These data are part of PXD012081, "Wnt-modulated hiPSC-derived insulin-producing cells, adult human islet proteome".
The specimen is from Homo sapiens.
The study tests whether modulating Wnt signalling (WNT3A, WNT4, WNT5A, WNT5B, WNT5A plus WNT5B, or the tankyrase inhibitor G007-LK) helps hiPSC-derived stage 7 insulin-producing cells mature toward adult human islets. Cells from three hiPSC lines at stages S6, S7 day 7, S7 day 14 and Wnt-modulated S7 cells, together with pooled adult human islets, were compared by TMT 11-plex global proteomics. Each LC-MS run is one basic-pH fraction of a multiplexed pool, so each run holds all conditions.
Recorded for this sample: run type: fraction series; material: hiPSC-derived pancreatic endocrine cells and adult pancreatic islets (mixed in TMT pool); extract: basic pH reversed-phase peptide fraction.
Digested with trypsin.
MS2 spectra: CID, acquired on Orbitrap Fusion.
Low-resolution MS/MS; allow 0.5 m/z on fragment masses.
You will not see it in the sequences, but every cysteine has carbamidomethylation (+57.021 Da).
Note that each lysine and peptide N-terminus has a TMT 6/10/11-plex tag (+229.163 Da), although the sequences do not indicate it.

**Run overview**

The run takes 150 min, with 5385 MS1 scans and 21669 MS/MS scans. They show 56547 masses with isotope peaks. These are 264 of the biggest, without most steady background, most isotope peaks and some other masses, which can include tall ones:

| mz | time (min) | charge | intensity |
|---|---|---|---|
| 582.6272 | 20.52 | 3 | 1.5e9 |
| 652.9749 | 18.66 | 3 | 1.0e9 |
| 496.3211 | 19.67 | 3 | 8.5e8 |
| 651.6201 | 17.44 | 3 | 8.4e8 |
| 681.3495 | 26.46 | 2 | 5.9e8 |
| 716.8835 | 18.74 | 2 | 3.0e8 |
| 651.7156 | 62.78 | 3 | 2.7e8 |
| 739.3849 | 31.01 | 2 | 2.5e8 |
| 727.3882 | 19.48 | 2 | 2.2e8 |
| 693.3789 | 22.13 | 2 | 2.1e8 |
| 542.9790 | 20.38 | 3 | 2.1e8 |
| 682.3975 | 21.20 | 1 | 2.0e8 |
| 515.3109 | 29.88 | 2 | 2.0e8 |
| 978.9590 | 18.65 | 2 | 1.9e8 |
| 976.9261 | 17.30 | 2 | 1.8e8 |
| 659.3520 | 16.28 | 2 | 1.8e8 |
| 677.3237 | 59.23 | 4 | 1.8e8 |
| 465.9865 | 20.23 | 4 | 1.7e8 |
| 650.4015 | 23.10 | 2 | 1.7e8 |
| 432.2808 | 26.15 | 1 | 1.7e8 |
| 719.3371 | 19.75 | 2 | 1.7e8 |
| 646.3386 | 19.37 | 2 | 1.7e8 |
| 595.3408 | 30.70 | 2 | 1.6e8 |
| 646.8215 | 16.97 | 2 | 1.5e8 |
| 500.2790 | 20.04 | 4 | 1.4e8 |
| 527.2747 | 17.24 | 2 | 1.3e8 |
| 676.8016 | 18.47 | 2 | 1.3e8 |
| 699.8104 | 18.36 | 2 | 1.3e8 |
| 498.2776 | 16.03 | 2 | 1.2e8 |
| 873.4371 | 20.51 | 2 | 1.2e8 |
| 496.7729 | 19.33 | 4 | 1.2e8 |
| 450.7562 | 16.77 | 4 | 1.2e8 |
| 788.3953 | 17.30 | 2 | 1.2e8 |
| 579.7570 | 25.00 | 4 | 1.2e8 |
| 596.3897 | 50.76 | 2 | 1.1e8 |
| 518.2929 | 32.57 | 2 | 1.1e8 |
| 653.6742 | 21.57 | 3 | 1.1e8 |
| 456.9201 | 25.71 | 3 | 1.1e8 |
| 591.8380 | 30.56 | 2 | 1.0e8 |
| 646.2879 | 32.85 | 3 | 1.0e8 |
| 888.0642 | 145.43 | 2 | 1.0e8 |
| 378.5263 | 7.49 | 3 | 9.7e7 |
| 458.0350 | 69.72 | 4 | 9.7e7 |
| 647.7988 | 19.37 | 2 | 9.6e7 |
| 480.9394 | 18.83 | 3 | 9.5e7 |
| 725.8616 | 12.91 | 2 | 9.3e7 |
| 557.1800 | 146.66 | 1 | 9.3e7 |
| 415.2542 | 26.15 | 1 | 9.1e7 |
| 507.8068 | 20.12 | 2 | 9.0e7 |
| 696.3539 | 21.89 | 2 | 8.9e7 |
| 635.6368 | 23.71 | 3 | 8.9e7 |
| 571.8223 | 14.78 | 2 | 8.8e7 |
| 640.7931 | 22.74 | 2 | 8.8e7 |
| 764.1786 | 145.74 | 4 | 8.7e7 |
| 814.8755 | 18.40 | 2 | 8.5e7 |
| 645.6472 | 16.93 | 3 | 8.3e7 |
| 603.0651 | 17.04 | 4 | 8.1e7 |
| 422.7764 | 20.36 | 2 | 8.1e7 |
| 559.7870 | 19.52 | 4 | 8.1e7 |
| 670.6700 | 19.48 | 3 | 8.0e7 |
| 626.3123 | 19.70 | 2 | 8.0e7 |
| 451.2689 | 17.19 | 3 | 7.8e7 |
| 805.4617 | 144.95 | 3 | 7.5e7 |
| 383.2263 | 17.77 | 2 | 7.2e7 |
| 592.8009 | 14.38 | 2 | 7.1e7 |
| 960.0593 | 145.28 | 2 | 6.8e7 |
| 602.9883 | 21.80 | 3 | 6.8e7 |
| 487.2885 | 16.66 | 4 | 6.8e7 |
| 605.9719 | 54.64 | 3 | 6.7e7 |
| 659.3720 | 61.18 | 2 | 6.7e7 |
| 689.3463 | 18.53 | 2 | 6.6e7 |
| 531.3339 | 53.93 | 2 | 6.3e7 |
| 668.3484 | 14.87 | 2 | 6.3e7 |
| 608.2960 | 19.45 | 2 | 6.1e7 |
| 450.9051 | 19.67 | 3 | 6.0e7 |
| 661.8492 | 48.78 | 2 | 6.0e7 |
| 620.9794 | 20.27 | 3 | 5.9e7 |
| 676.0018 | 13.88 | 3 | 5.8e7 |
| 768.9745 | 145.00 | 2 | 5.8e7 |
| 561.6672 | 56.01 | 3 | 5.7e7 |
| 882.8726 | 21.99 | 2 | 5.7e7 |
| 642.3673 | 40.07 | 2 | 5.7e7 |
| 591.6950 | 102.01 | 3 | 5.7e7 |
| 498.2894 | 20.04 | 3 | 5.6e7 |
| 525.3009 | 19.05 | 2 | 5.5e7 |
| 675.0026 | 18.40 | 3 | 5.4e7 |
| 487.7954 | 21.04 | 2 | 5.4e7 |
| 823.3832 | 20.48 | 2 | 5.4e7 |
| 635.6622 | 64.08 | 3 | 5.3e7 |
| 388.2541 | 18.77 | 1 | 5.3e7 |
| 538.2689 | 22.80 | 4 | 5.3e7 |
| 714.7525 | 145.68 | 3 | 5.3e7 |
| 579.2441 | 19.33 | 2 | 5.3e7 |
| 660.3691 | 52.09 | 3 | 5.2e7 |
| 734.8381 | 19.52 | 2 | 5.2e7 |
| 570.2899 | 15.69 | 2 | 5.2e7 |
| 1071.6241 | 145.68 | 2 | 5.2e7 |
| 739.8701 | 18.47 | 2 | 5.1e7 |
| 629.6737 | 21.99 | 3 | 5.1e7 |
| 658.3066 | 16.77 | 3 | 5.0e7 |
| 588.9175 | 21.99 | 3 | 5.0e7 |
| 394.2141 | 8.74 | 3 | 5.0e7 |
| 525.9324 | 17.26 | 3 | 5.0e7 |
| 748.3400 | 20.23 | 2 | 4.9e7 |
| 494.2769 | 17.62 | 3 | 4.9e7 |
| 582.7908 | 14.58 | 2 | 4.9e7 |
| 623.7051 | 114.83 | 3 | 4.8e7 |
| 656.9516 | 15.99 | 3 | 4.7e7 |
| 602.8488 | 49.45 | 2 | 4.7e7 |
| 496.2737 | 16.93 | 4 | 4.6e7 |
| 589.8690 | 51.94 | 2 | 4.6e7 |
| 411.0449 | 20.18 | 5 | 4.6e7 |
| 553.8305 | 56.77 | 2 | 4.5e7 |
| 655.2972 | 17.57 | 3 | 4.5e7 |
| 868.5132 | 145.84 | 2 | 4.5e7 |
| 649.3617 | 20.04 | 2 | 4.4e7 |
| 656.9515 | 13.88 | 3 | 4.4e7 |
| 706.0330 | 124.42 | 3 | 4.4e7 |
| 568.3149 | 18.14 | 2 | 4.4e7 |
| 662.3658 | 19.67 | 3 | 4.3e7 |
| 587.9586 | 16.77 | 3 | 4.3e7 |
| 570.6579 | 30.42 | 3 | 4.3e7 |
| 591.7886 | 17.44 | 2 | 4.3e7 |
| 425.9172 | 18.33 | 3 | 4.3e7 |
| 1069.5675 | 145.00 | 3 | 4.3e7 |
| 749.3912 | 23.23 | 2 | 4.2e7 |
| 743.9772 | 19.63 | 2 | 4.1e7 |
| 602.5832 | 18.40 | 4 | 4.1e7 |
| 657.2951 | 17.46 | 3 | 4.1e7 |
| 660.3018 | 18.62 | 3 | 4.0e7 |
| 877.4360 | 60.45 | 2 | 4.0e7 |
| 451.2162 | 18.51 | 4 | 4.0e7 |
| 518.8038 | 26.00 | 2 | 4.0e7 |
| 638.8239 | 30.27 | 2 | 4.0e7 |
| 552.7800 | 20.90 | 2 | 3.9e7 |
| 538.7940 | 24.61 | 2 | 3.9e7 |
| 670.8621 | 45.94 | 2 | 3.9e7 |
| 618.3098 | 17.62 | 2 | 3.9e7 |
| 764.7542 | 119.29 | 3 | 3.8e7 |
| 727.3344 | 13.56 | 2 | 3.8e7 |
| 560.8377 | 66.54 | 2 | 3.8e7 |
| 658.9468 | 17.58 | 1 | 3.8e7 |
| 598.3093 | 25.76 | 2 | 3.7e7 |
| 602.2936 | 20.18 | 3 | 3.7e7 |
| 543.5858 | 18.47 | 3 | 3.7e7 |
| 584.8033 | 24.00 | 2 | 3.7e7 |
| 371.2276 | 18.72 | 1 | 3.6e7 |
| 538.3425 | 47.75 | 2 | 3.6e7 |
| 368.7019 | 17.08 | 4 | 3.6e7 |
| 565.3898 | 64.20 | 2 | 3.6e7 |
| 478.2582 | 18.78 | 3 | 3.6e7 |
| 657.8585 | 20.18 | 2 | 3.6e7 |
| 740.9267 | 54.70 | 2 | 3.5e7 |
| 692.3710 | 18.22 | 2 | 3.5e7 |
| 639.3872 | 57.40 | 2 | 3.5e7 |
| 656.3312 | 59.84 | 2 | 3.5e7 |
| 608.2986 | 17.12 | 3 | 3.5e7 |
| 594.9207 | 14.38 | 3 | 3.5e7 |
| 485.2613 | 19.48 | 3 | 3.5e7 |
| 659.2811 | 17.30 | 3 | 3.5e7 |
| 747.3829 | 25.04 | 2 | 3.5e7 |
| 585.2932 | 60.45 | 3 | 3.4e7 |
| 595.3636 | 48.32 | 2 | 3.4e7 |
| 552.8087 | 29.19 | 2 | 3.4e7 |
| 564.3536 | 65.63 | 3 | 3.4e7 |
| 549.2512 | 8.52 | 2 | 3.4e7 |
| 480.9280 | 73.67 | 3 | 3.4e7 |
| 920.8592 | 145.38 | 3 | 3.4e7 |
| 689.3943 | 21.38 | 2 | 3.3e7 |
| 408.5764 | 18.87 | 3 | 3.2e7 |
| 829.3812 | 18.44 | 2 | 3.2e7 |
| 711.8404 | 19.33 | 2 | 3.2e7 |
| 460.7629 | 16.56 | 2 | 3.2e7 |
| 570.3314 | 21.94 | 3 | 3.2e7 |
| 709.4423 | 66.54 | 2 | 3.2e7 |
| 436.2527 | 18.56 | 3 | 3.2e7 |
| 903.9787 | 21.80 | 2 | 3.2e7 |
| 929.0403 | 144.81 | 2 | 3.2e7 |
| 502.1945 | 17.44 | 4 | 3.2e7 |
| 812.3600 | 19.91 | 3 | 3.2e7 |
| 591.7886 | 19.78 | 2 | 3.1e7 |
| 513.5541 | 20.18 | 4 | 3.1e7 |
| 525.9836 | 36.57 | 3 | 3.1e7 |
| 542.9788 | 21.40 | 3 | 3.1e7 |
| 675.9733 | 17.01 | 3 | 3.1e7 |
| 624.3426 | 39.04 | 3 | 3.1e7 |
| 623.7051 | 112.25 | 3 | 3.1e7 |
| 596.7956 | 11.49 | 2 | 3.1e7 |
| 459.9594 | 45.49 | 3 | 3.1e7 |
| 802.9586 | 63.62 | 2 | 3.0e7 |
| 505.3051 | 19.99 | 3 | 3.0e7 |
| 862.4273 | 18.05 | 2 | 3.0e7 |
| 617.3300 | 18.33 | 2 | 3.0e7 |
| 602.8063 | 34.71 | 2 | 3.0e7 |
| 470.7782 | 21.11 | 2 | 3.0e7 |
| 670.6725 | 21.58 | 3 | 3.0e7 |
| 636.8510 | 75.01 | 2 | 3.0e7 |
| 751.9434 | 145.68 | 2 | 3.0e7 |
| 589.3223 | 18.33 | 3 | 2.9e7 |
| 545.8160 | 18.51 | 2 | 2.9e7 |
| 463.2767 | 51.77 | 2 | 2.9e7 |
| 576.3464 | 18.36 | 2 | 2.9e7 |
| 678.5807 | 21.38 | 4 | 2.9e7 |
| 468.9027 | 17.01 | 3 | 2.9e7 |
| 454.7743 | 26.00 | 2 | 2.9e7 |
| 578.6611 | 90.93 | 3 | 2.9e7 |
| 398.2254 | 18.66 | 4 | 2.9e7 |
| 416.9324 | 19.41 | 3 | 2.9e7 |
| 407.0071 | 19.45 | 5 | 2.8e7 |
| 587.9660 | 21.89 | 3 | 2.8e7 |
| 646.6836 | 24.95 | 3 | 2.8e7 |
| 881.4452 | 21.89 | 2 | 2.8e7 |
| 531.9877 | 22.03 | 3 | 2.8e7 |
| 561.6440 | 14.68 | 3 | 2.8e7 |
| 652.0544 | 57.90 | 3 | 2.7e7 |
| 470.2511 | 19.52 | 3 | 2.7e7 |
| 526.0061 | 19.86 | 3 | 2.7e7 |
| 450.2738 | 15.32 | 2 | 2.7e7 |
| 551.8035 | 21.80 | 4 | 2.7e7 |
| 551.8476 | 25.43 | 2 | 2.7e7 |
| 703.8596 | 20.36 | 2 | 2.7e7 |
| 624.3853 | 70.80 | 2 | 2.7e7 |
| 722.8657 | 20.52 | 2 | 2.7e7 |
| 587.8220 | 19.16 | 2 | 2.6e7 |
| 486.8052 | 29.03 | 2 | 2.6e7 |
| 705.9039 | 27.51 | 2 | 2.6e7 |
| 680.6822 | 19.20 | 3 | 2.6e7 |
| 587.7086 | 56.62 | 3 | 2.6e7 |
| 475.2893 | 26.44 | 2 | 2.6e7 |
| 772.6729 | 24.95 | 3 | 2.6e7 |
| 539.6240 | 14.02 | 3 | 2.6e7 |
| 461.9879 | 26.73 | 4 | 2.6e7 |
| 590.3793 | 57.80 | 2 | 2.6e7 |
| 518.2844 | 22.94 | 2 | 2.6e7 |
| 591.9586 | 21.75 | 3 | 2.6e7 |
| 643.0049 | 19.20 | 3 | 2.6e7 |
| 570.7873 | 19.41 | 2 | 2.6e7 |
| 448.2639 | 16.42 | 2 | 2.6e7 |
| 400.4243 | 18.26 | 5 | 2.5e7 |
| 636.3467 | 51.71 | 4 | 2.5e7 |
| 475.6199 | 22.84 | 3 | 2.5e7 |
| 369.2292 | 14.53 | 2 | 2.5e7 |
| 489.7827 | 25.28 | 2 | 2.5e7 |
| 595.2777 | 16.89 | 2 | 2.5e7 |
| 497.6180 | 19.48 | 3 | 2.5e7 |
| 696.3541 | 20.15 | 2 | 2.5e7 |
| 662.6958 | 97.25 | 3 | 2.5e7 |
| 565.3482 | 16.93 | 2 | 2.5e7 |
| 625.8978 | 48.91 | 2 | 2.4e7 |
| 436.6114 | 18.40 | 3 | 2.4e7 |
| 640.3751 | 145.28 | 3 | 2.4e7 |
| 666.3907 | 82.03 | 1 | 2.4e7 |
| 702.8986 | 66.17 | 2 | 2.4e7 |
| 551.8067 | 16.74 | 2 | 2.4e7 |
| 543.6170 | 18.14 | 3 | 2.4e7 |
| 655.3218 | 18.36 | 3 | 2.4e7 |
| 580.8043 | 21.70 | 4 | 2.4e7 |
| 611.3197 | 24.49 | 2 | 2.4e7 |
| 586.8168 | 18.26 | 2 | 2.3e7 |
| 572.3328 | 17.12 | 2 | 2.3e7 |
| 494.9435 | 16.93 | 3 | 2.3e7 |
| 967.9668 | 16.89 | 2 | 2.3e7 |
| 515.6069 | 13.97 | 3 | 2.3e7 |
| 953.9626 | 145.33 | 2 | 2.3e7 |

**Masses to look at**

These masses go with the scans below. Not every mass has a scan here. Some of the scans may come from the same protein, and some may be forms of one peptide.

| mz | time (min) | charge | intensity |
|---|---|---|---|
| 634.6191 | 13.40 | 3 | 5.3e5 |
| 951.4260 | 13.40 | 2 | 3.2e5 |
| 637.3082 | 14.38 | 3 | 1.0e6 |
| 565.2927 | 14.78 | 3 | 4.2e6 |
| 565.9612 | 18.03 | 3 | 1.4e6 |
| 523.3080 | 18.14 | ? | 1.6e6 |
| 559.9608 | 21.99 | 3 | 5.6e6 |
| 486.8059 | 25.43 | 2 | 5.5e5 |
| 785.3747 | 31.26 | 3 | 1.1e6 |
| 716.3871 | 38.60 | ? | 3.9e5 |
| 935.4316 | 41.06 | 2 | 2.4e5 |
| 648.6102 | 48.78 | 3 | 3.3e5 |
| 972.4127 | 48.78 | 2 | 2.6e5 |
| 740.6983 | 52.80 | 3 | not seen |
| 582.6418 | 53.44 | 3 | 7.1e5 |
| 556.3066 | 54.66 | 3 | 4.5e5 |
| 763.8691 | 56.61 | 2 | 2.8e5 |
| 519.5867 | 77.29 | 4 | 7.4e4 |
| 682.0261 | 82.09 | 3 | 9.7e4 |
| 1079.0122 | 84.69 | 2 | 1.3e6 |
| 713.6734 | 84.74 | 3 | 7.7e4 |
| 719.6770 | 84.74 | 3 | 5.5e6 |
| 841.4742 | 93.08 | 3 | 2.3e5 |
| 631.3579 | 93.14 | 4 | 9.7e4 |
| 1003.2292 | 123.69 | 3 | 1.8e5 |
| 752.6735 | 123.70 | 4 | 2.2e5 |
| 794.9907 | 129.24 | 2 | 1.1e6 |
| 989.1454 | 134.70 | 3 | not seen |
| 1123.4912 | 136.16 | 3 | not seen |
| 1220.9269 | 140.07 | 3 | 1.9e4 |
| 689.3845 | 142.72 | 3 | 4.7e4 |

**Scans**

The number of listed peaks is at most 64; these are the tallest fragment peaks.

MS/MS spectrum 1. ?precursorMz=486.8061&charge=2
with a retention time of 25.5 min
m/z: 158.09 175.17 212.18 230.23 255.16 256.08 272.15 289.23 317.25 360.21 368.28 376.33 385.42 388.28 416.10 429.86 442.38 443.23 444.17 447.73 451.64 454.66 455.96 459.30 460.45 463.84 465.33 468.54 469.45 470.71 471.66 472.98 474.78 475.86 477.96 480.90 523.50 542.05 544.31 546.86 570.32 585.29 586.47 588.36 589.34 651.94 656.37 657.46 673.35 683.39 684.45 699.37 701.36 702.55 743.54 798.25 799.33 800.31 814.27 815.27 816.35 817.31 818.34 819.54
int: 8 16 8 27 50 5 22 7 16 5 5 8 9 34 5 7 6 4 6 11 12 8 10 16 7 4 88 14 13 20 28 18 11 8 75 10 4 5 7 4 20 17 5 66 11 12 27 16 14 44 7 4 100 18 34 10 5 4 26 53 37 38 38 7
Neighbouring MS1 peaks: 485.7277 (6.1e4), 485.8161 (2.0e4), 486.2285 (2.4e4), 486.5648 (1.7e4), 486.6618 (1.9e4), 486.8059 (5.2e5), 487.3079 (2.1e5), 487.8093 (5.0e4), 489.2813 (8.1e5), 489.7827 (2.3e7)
What each peak is:
y1	175.17
y2	272.15
y3	385.42
y5	585.29
y6	656.37
b1	317.25
b2	388.28
b4	588.36
b5	701.36
y1-NH3	158.09
y3-NH3	368.28
b4-H2O	570.32
b5-H2O	683.39
a1	289.23
a2	360.21
a3	459.30
parent-H2O²⁺	477.96
y5 M+1	586.47
b4 M+1	589.34
b5-H2O M+1	684.45
b5 M+1	702.55
Possible identities:
1) SAVTLPR (confidence 0.98)

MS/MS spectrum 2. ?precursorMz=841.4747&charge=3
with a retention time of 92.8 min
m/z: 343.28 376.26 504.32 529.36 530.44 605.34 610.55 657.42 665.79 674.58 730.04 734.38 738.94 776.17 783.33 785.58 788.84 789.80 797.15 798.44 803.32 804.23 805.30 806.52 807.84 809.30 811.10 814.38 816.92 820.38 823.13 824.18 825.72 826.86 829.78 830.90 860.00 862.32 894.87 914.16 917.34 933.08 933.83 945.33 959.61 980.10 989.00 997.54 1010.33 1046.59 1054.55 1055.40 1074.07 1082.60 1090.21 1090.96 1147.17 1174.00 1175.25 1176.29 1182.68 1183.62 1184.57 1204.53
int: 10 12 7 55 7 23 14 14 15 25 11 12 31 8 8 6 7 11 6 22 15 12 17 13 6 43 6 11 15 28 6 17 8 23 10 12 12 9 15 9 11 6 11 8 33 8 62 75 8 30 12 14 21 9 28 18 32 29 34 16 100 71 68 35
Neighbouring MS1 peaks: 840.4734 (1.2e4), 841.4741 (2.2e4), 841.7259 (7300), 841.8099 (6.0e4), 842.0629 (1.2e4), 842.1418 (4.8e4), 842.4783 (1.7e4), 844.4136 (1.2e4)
What each peak is:
y1	376.26
y2	504.32
y3	605.34
y4	734.38
y5	862.32
y6²⁺	610.55
y7²⁺	674.58
y8²⁺	738.94
y9²⁺	803.32
y10²⁺	860.00
y11²⁺	933.83
y12²⁺	997.54
y13²⁺	1055.40
y14²⁺	1090.96
b1	343.28
b3	529.36
b4	657.42
b6	917.34
b7	1046.59
b10²⁺	830.90
b11²⁺	894.87
b12²⁺	959.61
b13²⁺	1010.33
b14²⁺	1074.07
b3 M+1	530.44
Possible identities:
1) LADQFLEEQKQETQK (confidence 0.99)

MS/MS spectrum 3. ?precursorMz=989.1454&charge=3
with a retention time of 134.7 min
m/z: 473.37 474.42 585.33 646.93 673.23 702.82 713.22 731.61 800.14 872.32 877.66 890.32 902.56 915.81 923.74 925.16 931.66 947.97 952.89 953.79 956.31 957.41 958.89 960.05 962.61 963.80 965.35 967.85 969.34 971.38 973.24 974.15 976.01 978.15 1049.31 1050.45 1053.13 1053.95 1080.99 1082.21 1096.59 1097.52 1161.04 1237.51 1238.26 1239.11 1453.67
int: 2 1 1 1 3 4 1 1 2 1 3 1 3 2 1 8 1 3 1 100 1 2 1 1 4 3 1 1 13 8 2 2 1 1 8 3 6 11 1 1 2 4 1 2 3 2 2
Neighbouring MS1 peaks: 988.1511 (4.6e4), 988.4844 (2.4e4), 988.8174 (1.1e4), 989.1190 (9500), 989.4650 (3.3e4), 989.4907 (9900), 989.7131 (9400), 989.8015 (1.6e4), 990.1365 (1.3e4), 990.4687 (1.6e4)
What each peak is: -
Possible identities: none found

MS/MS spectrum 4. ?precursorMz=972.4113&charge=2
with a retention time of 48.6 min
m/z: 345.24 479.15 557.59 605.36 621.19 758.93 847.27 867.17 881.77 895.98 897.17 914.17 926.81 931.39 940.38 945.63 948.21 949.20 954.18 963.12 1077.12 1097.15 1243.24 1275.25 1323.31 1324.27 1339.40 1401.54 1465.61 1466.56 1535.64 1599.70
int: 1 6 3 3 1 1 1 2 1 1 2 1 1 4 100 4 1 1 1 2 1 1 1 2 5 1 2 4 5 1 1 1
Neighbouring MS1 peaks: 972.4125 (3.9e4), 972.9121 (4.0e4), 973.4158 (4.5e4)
What each peak is:
y4	479.15
y11	1323.31
b10	1465.61
y11 M+1	1324.27
b10 M+1	1466.56
Possible identities:
1) DM[Oxidation]EPEMVCIDSCGR (confidence 0.85)
2) other (confidence 0.15)

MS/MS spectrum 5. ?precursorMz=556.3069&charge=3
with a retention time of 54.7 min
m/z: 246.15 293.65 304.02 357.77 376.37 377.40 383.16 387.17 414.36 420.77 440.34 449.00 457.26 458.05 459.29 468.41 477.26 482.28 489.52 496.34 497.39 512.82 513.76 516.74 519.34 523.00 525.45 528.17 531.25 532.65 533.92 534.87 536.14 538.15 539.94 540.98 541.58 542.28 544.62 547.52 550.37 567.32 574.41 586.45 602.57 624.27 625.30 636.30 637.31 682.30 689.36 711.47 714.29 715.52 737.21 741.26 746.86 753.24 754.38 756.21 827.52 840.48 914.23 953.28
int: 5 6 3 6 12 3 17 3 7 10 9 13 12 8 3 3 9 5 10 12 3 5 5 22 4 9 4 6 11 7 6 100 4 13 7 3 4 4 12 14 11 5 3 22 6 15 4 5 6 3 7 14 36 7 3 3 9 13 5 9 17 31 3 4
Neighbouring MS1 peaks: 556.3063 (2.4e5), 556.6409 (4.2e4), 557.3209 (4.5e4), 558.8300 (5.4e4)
What each peak is:
y2	246.15
y3	383.16
y4	496.34
y5	624.27
y6	753.24
y7	840.48
y7²⁺	420.77
y8²⁺	477.26
b2	457.26
b4	714.29
b5	827.52
b10²⁺	711.47
b11²⁺	746.86
b2-NH3	440.34
b6-H2O²⁺	449.00
b8²⁺ or b3	586.45
parent-H2O³⁺	550.37
y4 M+1	497.39
y5 M+1	625.30
y6 M+1	754.38
Possible identities:
1) NLEQISEQIHAR (confidence 0.99)

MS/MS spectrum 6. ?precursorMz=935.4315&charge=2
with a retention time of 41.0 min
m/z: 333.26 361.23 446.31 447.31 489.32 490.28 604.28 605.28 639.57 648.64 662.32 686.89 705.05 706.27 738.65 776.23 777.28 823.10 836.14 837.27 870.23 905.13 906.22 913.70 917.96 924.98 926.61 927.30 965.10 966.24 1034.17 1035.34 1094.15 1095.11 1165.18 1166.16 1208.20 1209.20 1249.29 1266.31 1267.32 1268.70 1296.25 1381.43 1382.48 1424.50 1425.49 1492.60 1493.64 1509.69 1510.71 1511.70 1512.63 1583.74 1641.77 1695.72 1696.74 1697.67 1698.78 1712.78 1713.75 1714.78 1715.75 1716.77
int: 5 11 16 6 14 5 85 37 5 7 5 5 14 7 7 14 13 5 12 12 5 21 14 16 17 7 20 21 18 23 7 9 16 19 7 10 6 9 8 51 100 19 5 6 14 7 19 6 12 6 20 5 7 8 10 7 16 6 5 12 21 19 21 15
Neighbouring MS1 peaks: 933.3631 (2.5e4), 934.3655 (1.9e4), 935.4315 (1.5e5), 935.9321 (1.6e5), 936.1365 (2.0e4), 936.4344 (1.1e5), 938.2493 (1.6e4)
What each peak is:
y4	446.31
y6	662.32
y7	776.23
y8	905.13
y9	1034.17
y10	1165.18
y11	1266.31
y12	1381.43
b3	604.28
b4	705.05
b5	836.14
b6	965.10
b7	1094.15
b8	1208.20
b10	1424.50
b13	1695.72
y11-NH3	1249.29
a9	1267.32
y4 M+1	447.31
b3 M+1	605.28
y8 M+1	906.22
Possible identities:
1) MQDTMEENSESALR (confidence 0.99)

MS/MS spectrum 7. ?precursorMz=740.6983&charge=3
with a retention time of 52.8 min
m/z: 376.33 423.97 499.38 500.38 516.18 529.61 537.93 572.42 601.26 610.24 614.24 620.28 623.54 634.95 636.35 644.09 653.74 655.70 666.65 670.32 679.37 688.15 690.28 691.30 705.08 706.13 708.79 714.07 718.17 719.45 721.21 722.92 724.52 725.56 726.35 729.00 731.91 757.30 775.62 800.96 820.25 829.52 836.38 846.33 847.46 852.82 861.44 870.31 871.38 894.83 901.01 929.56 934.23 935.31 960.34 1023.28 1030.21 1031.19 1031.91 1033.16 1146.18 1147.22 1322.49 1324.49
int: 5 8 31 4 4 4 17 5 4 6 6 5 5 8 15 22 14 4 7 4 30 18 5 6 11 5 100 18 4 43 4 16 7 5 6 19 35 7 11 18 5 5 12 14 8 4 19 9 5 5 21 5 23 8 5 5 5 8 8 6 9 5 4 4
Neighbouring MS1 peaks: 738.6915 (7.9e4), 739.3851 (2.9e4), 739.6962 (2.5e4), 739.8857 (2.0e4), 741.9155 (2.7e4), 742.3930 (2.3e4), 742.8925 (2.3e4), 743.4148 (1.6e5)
What each peak is:
y4	499.38
y5	636.35
y7	846.33
y8	960.34
y9²⁺	537.93
y11²⁺	644.09
b3	691.30
b4	820.25
b5	934.23
b6	1031.19
b7	1146.18
b9²⁺	688.15
b12²⁺	861.44
b15²⁺	1023.28
b13-H2O²⁺	901.01
y4 M+1	500.38
y7 M+1	847.46
b5 M+1	935.31
b7 M+1	1147.22
Possible identities:
1) QWM[Oxidation]ENPN[Deamidated]NNPIHPNLR (confidence 0.75)
2) QWM[Oxidation]ENPNN[Deamidated]NPIHPNLR (confidence 0.15)
3) QWM[Oxidation]ENPNNN[Deamidated]PIHPNLR (confidence 0.05)

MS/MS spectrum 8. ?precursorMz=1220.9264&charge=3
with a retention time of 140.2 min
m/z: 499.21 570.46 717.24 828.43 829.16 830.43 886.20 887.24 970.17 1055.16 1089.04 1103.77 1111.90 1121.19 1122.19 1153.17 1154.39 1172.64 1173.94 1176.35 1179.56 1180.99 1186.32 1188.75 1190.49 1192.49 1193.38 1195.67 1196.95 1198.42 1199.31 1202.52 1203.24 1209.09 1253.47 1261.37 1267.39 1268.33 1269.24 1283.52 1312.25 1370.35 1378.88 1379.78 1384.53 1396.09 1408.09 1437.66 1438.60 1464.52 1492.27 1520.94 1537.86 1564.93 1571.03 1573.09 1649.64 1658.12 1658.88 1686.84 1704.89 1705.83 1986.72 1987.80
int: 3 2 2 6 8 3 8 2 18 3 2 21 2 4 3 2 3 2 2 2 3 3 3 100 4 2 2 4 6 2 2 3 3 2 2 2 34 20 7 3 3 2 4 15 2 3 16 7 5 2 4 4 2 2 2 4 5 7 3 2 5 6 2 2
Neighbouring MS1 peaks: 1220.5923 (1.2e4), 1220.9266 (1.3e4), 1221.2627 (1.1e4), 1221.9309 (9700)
What each peak is: -
Possible identities: not identified

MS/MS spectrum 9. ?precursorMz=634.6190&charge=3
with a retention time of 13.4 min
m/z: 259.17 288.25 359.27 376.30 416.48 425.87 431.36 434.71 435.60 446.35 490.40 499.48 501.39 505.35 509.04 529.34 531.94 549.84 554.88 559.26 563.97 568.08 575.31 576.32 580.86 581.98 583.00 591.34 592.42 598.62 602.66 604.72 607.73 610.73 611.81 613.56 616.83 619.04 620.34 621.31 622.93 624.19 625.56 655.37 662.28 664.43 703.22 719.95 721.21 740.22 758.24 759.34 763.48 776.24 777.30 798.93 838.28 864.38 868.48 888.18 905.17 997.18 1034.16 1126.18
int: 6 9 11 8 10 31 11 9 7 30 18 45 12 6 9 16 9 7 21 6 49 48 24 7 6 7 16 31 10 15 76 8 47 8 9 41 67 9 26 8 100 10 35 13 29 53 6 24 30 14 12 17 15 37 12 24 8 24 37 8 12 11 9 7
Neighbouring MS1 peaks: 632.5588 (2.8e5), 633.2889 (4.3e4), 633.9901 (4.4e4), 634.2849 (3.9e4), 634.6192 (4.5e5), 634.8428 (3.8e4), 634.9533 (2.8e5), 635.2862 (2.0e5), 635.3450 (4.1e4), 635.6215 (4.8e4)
Against scan 6, the neutral mass is about 31.99 Da heavier. The peaks in common include scan 6's y4, y6 and y7. Moved by the same mass: that scan's b5 to 868.48.
What each peak is:
y2	288.25
y3	359.27
y4	446.35
y5	575.31
y6	662.28
y7	776.24
y10²⁺	591.34
b2	505.35
b3	620.34
b4	721.21
b5	868.48
b7²⁺	563.97
b9²⁺	664.43
b13²⁺	864.38
b4-H2O	703.22
b7-H2O²⁺	554.88
b8-H2O²⁺	611.81
b9-H2O²⁺	655.37
b10-H2O²⁺	719.95
b12-H2O²⁺	798.93
y13²⁺ or b11-H2O²⁺	763.48
y5 M+1	576.32
b3 M+1	621.31
y7 M+1	777.30
Possible identities:
1) M[Oxidation]QDTM[Oxidation]EENSESALR (confidence 0.99)

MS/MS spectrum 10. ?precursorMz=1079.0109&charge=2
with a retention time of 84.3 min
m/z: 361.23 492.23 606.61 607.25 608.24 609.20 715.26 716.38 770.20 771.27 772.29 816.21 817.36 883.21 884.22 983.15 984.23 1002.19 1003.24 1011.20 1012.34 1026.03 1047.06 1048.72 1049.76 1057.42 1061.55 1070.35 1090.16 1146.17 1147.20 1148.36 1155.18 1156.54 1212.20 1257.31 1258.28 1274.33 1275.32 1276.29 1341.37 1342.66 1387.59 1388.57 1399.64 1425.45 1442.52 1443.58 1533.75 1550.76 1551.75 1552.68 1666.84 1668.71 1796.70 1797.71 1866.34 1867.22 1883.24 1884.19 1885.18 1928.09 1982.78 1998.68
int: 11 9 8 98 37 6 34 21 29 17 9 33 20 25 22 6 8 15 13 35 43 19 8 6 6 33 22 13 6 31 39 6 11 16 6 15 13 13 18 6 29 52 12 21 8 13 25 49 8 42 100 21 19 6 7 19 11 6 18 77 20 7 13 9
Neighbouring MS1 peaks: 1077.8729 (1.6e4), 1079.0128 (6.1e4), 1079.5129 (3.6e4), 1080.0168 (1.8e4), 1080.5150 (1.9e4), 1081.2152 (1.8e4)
What each peak is:
y6	715.26
y7	816.21
y9	1002.19
y11	1146.17
y12	1274.33
y13	1387.59
y14	1550.76
y16	1796.70
b1	361.23
b2	492.23
b3	607.25
b4	770.20
b5	883.21
b6	1011.20
b8	1155.18
b9	1212.20
b10	1341.37
b11	1442.52
b16	1982.78
y9-H2O	984.23
y12-NH3	1257.31
b11-NH3	1425.45
b3 M+1	608.24
b4 M+1	771.27
y7 M+1	817.36
y12-NH3 M+1	1258.28
Possible identities:
1) MMDYLQGSGETPQTDVR (confidence 0.99)

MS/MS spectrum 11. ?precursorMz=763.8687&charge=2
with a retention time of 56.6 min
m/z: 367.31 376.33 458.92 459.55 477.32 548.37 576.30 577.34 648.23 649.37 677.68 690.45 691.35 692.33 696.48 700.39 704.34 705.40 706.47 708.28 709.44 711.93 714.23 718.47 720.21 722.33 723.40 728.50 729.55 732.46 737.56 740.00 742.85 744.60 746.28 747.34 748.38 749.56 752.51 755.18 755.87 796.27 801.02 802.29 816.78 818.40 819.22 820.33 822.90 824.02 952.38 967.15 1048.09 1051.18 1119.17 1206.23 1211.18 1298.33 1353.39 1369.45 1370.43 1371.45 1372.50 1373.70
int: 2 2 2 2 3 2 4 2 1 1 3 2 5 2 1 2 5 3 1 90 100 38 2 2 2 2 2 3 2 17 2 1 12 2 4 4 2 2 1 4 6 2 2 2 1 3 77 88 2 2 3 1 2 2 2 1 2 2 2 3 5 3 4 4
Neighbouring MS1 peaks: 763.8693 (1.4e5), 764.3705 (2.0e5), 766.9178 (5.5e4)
What each peak is:
y6	708.28
b2	477.32
b3	576.30
b4	704.34
b5	819.22
y6-NH3	691.35
b5-NH3	802.29
a3	548.37
y6-NH3 M+1	692.33
Possible identities:
1) SCVQDPMASFR (confidence 0.90)

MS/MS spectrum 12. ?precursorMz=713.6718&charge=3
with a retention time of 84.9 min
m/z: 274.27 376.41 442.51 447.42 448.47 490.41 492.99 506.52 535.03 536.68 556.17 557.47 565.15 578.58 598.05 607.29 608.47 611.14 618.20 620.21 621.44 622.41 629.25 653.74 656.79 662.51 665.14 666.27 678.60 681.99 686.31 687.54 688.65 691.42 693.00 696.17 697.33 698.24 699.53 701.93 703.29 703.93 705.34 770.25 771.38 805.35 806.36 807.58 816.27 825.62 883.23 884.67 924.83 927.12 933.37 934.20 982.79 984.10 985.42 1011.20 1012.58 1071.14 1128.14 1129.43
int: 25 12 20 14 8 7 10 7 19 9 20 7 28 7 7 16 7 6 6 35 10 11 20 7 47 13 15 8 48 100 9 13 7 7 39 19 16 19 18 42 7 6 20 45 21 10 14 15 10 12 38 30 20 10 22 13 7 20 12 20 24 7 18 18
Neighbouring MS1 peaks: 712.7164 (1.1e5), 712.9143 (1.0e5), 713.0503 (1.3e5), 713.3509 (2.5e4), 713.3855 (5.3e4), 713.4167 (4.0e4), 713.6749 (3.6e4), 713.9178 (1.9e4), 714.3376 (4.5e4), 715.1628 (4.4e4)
What each peak is:
y2	274.27
y5	618.20
y7	816.27
y10	1071.14
y11²⁺	565.15
b3	607.29
b4	770.25
b5	883.23
b6	1011.20
b10²⁺	662.51
b13²⁺	825.62
b15²⁺	933.37
b16²⁺	982.79
y6-NH3	698.24
b11-H2O²⁺	703.93
b3 M+1	608.47
b4 M+1	771.38
Possible identities:
1) MMDYLQGS[Dehydrated]GETPQTDVR (confidence 0.45)
2) MMDYLQGSGE[Dehydrated]TPQTDVR (confidence 0.30)
3) MMDYLQGSGET[Dehydrated]PQTDVR (confidence 0.05)
4) other (confidence 0.20)

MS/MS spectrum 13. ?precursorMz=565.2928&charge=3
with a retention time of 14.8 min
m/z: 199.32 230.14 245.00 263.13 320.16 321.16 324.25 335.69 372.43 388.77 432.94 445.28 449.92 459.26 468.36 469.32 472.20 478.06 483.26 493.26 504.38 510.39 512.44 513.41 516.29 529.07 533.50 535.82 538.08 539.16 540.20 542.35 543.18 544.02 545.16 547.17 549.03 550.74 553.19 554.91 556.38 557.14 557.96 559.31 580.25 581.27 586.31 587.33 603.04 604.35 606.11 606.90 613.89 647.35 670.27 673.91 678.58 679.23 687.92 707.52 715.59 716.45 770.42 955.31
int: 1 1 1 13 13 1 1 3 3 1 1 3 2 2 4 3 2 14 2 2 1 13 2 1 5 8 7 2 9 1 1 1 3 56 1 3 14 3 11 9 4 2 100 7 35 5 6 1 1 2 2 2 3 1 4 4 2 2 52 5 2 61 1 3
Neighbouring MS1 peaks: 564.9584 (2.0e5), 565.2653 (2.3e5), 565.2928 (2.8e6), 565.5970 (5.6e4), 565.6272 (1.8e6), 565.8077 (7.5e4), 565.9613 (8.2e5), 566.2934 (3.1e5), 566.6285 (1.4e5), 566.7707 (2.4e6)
What each peak is:
y2	263.13
y3	320.16
y4	483.26
y5	580.25
y9²⁺	613.89
b2	468.36
b4	670.27
b4²⁺	335.69
b6²⁺	557.96
b8²⁺	687.92
b9²⁺	716.45
b9³⁺	478.06
b10³⁺	510.39
b6-H2O²⁺	549.03
b9-H2O²⁺	707.52
y5 M+1	581.27
Possible identities:
1) THSDSKPYGPM[Oxidation] (confidence 0.90)
2) THSDSKPYGP[Oxidation]M (confidence 0.10)

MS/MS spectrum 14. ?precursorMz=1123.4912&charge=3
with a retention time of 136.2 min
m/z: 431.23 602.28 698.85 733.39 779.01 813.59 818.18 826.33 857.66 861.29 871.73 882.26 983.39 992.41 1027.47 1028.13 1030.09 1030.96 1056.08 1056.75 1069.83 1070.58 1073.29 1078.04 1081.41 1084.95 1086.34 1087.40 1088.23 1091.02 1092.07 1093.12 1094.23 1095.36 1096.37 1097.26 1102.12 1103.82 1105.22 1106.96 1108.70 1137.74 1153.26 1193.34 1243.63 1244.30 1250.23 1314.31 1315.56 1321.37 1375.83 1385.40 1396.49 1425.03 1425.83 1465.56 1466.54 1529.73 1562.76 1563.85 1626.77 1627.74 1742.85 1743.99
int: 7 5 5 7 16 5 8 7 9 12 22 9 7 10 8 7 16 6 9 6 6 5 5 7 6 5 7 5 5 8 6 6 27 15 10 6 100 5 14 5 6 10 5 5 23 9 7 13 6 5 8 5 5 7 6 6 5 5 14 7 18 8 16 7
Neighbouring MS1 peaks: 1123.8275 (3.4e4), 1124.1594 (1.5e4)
What each peak is:
y7	882.26
y9	1094.23
y11	1314.31
y12	1385.40
y14	1529.73
y15	1626.77
b3	602.28
b6	861.29
b6²⁺	431.23
b8	1153.26
b10	1396.49
b10²⁺	698.85
b11²⁺	779.01
b12	1742.85
b12²⁺	871.73
b15²⁺	992.41
b16²⁺	1028.13
b18²⁺	1137.74
b20²⁺	1244.30
b23²⁺	1425.03
b9-NH3	1193.34
b15-H2O²⁺	983.39
y9 M+1	1095.36
y15 M+1	1627.74
b12 M+1	1743.99
Possible identities:
1) TRDGSDYEGWCWPGSAGYPDFTNPTM[Oxidation]R (confidence 0.99)

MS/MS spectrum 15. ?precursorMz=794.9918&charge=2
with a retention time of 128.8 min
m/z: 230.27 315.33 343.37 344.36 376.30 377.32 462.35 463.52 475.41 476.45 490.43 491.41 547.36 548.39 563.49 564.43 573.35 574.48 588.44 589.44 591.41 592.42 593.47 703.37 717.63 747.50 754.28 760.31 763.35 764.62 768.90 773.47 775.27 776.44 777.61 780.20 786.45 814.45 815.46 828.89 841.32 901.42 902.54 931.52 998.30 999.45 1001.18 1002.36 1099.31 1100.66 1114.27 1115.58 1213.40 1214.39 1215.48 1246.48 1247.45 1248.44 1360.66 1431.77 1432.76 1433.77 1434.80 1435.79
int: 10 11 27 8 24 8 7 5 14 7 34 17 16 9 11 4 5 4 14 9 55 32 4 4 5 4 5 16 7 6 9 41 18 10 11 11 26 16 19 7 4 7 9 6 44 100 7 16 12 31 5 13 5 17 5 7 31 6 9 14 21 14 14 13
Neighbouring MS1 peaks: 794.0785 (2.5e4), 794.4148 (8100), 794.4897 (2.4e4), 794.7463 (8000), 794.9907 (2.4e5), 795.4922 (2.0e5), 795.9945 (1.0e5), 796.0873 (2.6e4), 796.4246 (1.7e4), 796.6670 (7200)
What each peak is:
y1	376.30
y2	475.41
y3	588.44
y4	717.63
y5	814.45
y6	901.42
y7	998.30
b1	343.37
b2	490.43
b3	591.41
b5	775.27
b3-H2O	573.35
a1	315.33
a2	462.35
a3	563.49
a5	747.50
y1 M+1	377.32
b5 M+1	776.44
Possible identities:
1) LFTPSPEIVK (confidence 0.99)

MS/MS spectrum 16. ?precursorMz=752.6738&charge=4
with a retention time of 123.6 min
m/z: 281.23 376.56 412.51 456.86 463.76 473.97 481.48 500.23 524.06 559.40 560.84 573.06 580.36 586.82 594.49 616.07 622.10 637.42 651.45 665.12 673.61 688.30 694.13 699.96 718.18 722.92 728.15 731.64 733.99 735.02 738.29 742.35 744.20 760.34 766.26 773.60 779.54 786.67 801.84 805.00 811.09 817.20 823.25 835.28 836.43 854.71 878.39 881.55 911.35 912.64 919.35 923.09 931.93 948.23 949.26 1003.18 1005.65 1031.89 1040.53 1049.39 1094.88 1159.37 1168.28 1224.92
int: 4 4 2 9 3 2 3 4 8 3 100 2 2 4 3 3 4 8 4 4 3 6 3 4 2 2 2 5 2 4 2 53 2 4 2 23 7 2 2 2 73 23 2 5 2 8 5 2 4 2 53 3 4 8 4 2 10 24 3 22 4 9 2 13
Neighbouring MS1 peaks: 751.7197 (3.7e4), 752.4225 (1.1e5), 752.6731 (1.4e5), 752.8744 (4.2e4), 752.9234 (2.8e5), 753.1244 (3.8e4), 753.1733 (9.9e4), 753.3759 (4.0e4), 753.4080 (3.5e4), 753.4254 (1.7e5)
What each peak is:
y4	673.61
y5	760.34
b9²⁺	742.35
b11²⁺	854.71
b12²⁺	919.35
b14²⁺	1031.89
b16²⁺	1168.28
b17²⁺	1224.92
y12-H2O²⁺	811.09
b16-H2O²⁺	1159.37
Possible identities:
1) EAVQKEEPIPQEPQWSLPSK (confidence 0.90)

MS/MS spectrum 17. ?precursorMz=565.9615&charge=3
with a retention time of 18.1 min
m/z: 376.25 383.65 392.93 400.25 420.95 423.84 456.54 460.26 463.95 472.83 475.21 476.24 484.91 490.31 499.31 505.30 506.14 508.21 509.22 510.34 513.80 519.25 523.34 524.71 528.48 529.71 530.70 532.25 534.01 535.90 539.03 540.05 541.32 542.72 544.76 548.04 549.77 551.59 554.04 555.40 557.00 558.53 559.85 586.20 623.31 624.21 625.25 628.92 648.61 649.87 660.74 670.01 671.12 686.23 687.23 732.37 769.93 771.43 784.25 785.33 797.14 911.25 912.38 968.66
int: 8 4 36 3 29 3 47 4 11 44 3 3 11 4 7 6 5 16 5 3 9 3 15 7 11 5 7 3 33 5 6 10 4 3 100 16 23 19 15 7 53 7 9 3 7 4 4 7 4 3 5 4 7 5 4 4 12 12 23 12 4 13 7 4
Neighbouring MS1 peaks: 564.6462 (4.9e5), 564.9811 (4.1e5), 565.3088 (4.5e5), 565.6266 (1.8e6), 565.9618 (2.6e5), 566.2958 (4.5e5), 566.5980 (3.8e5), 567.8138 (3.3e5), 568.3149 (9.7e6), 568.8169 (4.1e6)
What each peak is:
y1	376.25
y6²⁺	456.54
b5²⁺	392.93
a3	523.34
Possible identities:
1) M[Oxidation]SSSM[Oxidation]VFTTSK (confidence 0.45)
2) ENVGGPGAPEGTPAGR selected as M+1 (confidence 0.25)
3) other (confidence 0.30)

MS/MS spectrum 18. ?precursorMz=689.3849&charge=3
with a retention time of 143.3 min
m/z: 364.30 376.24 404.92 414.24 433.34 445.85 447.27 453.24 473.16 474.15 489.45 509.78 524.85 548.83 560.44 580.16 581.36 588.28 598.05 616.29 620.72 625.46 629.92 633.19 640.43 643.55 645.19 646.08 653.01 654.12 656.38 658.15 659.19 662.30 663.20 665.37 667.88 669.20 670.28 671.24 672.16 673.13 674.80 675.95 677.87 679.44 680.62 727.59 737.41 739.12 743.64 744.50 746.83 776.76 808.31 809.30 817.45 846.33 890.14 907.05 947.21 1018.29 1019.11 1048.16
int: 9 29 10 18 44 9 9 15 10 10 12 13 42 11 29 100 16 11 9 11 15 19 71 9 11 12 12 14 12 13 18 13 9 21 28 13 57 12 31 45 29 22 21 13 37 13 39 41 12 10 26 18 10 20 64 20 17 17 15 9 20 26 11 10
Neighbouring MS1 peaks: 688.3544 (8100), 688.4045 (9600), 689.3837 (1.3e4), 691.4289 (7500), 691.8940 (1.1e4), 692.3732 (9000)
What each peak is:
y1	376.24
y2	433.34
y3	580.16
y5	890.14
y6	947.21
y7²⁺	524.85
y9²⁺	629.92
y10²⁺	665.37
b2	414.24
b5	737.41
b6	808.31
b7²⁺	453.24
b8²⁺	509.78
b9²⁺	560.44
b11²⁺	670.28
b13²⁺	817.45
b6 M+1	809.30
Possible identities:
1) IAPPEAPITGYM[Oxidation]FGK (confidence 0.99)

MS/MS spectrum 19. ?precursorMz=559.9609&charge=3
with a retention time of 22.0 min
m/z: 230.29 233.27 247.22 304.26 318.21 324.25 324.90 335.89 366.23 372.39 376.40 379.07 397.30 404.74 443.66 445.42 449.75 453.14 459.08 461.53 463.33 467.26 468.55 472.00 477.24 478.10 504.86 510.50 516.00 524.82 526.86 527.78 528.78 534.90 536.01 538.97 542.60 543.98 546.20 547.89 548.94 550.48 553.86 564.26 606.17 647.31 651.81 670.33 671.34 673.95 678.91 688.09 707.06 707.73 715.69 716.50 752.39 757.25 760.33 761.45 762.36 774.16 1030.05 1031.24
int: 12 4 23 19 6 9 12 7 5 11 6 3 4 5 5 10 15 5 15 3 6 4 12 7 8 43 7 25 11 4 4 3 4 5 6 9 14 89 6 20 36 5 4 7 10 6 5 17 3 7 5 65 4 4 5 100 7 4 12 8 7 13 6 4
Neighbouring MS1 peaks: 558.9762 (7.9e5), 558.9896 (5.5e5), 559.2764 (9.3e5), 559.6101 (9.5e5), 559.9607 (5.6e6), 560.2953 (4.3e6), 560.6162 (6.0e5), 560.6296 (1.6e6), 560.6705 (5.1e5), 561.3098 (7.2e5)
Compared with scan 13, the neutral mass is about 16.00 Da lighter. Recurring here: scan 13's b2, b4, b8²⁺, b9²⁺, b9³⁺ and b10³⁺. Moved by the same mass, divided by the ion's charge: that scan's y2 to 247.22, y3 to 304.26, y4 to 467.26, y5 to 564.26, y9²⁺ to 606.17.
What each peak is:
y2	247.22
y3	304.26
y4	467.26
y5	564.26
y6²⁺	461.53
y9²⁺	606.17
b2	468.55
b4	670.33
b6³⁺	372.39
b8²⁺	688.09
b8³⁺	459.08
b9²⁺	716.50
b9³⁺	478.10
b10³⁺	510.50
b6-H2O²⁺	548.94
b4 M+1	671.34
Possible identities:
1) THSDSKPYGPM (confidence 0.99)

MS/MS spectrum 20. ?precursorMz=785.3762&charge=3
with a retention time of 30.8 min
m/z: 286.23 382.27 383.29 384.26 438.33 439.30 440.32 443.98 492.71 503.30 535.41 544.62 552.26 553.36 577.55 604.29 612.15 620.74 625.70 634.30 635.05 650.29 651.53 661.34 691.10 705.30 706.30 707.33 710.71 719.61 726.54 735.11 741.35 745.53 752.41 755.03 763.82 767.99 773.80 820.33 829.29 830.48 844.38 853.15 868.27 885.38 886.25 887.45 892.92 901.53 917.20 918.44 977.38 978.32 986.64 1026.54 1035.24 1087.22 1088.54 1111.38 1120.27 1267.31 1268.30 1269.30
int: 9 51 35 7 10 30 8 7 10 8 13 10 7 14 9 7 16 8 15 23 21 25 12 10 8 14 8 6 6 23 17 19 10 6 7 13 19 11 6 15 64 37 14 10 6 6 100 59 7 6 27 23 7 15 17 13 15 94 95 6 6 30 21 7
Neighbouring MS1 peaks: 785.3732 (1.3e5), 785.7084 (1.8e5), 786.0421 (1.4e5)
What each peak is:
y3	650.29
y8	1267.31
y8²⁺	634.30
y10²⁺	719.61
y11²⁺	767.99
y15²⁺	977.38
b5	705.30
b6	820.33
b7	917.20
b9	1087.22
b14²⁺	853.15
b13-H2O²⁺	763.82
b5 M+1	706.30
y8 M+1	1268.30
Possible identities:
1) NGGSCDPIGNT[Dehydrated]FICNCK (confidence 0.80)
2) other (confidence 0.20)

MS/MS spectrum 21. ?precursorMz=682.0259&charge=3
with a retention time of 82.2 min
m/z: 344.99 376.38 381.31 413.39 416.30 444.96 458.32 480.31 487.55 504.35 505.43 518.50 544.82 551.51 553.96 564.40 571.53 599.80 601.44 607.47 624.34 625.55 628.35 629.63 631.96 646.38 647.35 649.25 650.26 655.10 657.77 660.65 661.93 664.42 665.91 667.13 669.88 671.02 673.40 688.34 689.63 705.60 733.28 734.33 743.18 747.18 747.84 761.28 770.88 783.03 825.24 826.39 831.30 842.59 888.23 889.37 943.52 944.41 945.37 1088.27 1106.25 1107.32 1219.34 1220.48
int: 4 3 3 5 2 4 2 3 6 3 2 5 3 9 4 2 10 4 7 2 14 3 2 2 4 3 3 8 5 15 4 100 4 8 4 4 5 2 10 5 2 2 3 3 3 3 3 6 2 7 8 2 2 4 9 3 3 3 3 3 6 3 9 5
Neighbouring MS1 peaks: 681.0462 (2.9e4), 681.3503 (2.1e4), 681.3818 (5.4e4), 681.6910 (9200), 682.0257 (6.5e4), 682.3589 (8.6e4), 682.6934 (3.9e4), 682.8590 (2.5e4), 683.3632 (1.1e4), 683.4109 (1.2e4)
What each peak is:
y6	688.34
y7	825.24
b1	344.99
b2	458.32
b3	571.53
b5	831.30
b6	888.23
b9	1219.34
b15³⁺	624.34
y7 M+1	826.39
b6 M+1	889.37
b9 M+1	1220.48
Possible identities:
1) DLLPYGFAIHHAGM[Oxidation]TR (confidence 0.99)

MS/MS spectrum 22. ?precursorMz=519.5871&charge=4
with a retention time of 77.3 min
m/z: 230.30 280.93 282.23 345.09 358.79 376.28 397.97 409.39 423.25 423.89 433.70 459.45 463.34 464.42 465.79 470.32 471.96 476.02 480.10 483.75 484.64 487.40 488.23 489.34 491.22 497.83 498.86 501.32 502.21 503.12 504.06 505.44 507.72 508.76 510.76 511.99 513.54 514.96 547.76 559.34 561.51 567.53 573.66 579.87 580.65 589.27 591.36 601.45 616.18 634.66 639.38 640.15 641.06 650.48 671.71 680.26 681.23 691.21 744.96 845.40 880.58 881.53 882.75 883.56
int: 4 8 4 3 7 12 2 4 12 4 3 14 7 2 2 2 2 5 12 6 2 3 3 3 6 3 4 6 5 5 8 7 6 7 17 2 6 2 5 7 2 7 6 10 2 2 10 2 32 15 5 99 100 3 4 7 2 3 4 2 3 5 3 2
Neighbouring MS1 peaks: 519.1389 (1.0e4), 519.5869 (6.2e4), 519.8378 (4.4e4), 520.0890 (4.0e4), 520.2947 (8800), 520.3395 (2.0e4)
What each peak is:
y1	376.28
y4²⁺	459.45
y7²⁺	616.18
y9²⁺	744.96
b3	845.40
b3²⁺	423.25
b4²⁺	480.10
b6²⁺	579.87
Possible identities:
1) KEELAEALKK (confidence 0.99)

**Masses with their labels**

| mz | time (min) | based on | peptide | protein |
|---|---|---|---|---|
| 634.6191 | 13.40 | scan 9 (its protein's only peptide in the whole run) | M[Oxidation]QDTM[Oxidation]EENSESALR | PTPN2 (rests on one peptide) |
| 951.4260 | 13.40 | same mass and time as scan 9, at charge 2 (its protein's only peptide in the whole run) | M[Oxidation]QDTM[Oxidation]EENSESALR | PTPN2 (rests on one peptide) |
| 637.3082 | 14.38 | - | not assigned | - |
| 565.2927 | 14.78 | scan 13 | THSDSKPYGPM[Oxidation] (site uncertain) | GANAB |
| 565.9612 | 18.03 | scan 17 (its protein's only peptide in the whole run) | M[Oxidation]SSSM[Oxidation]VFTTSK (only a guess) | MEP1A, if the peptide is right (rests on one peptide) |
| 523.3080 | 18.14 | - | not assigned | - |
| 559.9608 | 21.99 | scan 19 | THSDSKPYGPM | GANAB |
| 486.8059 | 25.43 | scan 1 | SAVTLPR | MAP7D1 |
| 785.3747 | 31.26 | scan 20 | NGGSCDPIGNT[Dehydrated]FICNCK (uncertain) | FAT3, if the peptide is right |
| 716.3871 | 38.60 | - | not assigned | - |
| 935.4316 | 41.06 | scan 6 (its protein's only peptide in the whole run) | MQDTMEENSESALR | PTPN2 (rests on one peptide) |
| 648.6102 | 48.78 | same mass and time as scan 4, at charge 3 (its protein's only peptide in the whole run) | DM[Oxidation]EPEMVCIDSCGR | EXOSC3 (rests on one peptide) |
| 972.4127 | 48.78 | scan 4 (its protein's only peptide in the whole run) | DM[Oxidation]EPEMVCIDSCGR | EXOSC3 (rests on one peptide) |
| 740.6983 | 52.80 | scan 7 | QWM[Oxidation]ENPN[Deamidated]NNPIHPNLR (site uncertain) | ANPEP |
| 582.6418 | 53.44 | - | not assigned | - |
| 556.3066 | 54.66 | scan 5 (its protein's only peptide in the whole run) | NLEQISEQIHAR | SH3BP5L (rests on one peptide) |
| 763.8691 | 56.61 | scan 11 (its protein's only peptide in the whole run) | SCVQDPMASFR | TANC2 (rests on one peptide) |
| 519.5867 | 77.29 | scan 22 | KEELAEALKK | MCM4 |
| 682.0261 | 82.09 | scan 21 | DLLPYGFAIHHAGM[Oxidation]TR | SNRNP200 |
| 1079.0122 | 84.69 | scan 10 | MMDYLQGSGETPQTDVR | GANAB |
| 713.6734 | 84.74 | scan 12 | MMDYLQGS[Dehydrated]GETPQTDVR (site uncertain) | GANAB |
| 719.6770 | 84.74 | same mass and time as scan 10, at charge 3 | MMDYLQGSGETPQTDVR | GANAB |
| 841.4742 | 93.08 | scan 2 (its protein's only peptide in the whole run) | LADQFLEEQKQETQK | GOLM2 (rests on one peptide) |
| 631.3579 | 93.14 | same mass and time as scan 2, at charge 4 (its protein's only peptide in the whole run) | LADQFLEEQKQETQK | GOLM2 (rests on one peptide) |
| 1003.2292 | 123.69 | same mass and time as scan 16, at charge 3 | EAVQKEEPIPQEPQWSLPSK | MAP7D1 |
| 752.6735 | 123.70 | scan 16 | EAVQKEEPIPQEPQWSLPSK | MAP7D1 |
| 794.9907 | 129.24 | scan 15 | LFTPSPEIVK | PNPT1 |
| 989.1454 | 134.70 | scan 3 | not assigned | - |
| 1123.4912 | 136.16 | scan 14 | TRDGSDYEGWCWPGSAGYPDFTNPTM[Oxidation]R | GANAB |
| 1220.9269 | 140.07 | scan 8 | not assigned | - |
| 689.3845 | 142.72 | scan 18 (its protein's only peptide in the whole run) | IAPPEAPITGYM[Oxidation]FGK | PARP2 (rests on one peptide) |

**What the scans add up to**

- Scans 1 and 16: 2 peptides of MAP7 domain-containing protein 1 (MAP7D1, Q3KQU3). These scans cover residues 313-319 and 759-778 of its 841 residues.
- Scans 10, 12, 13, 14 and 19: 3 peptides of Neutral alpha-glucosidase AB (GANAB, Q14697). These scans cover residues 232-242, 338-354 and 492-518 of its 944 residues.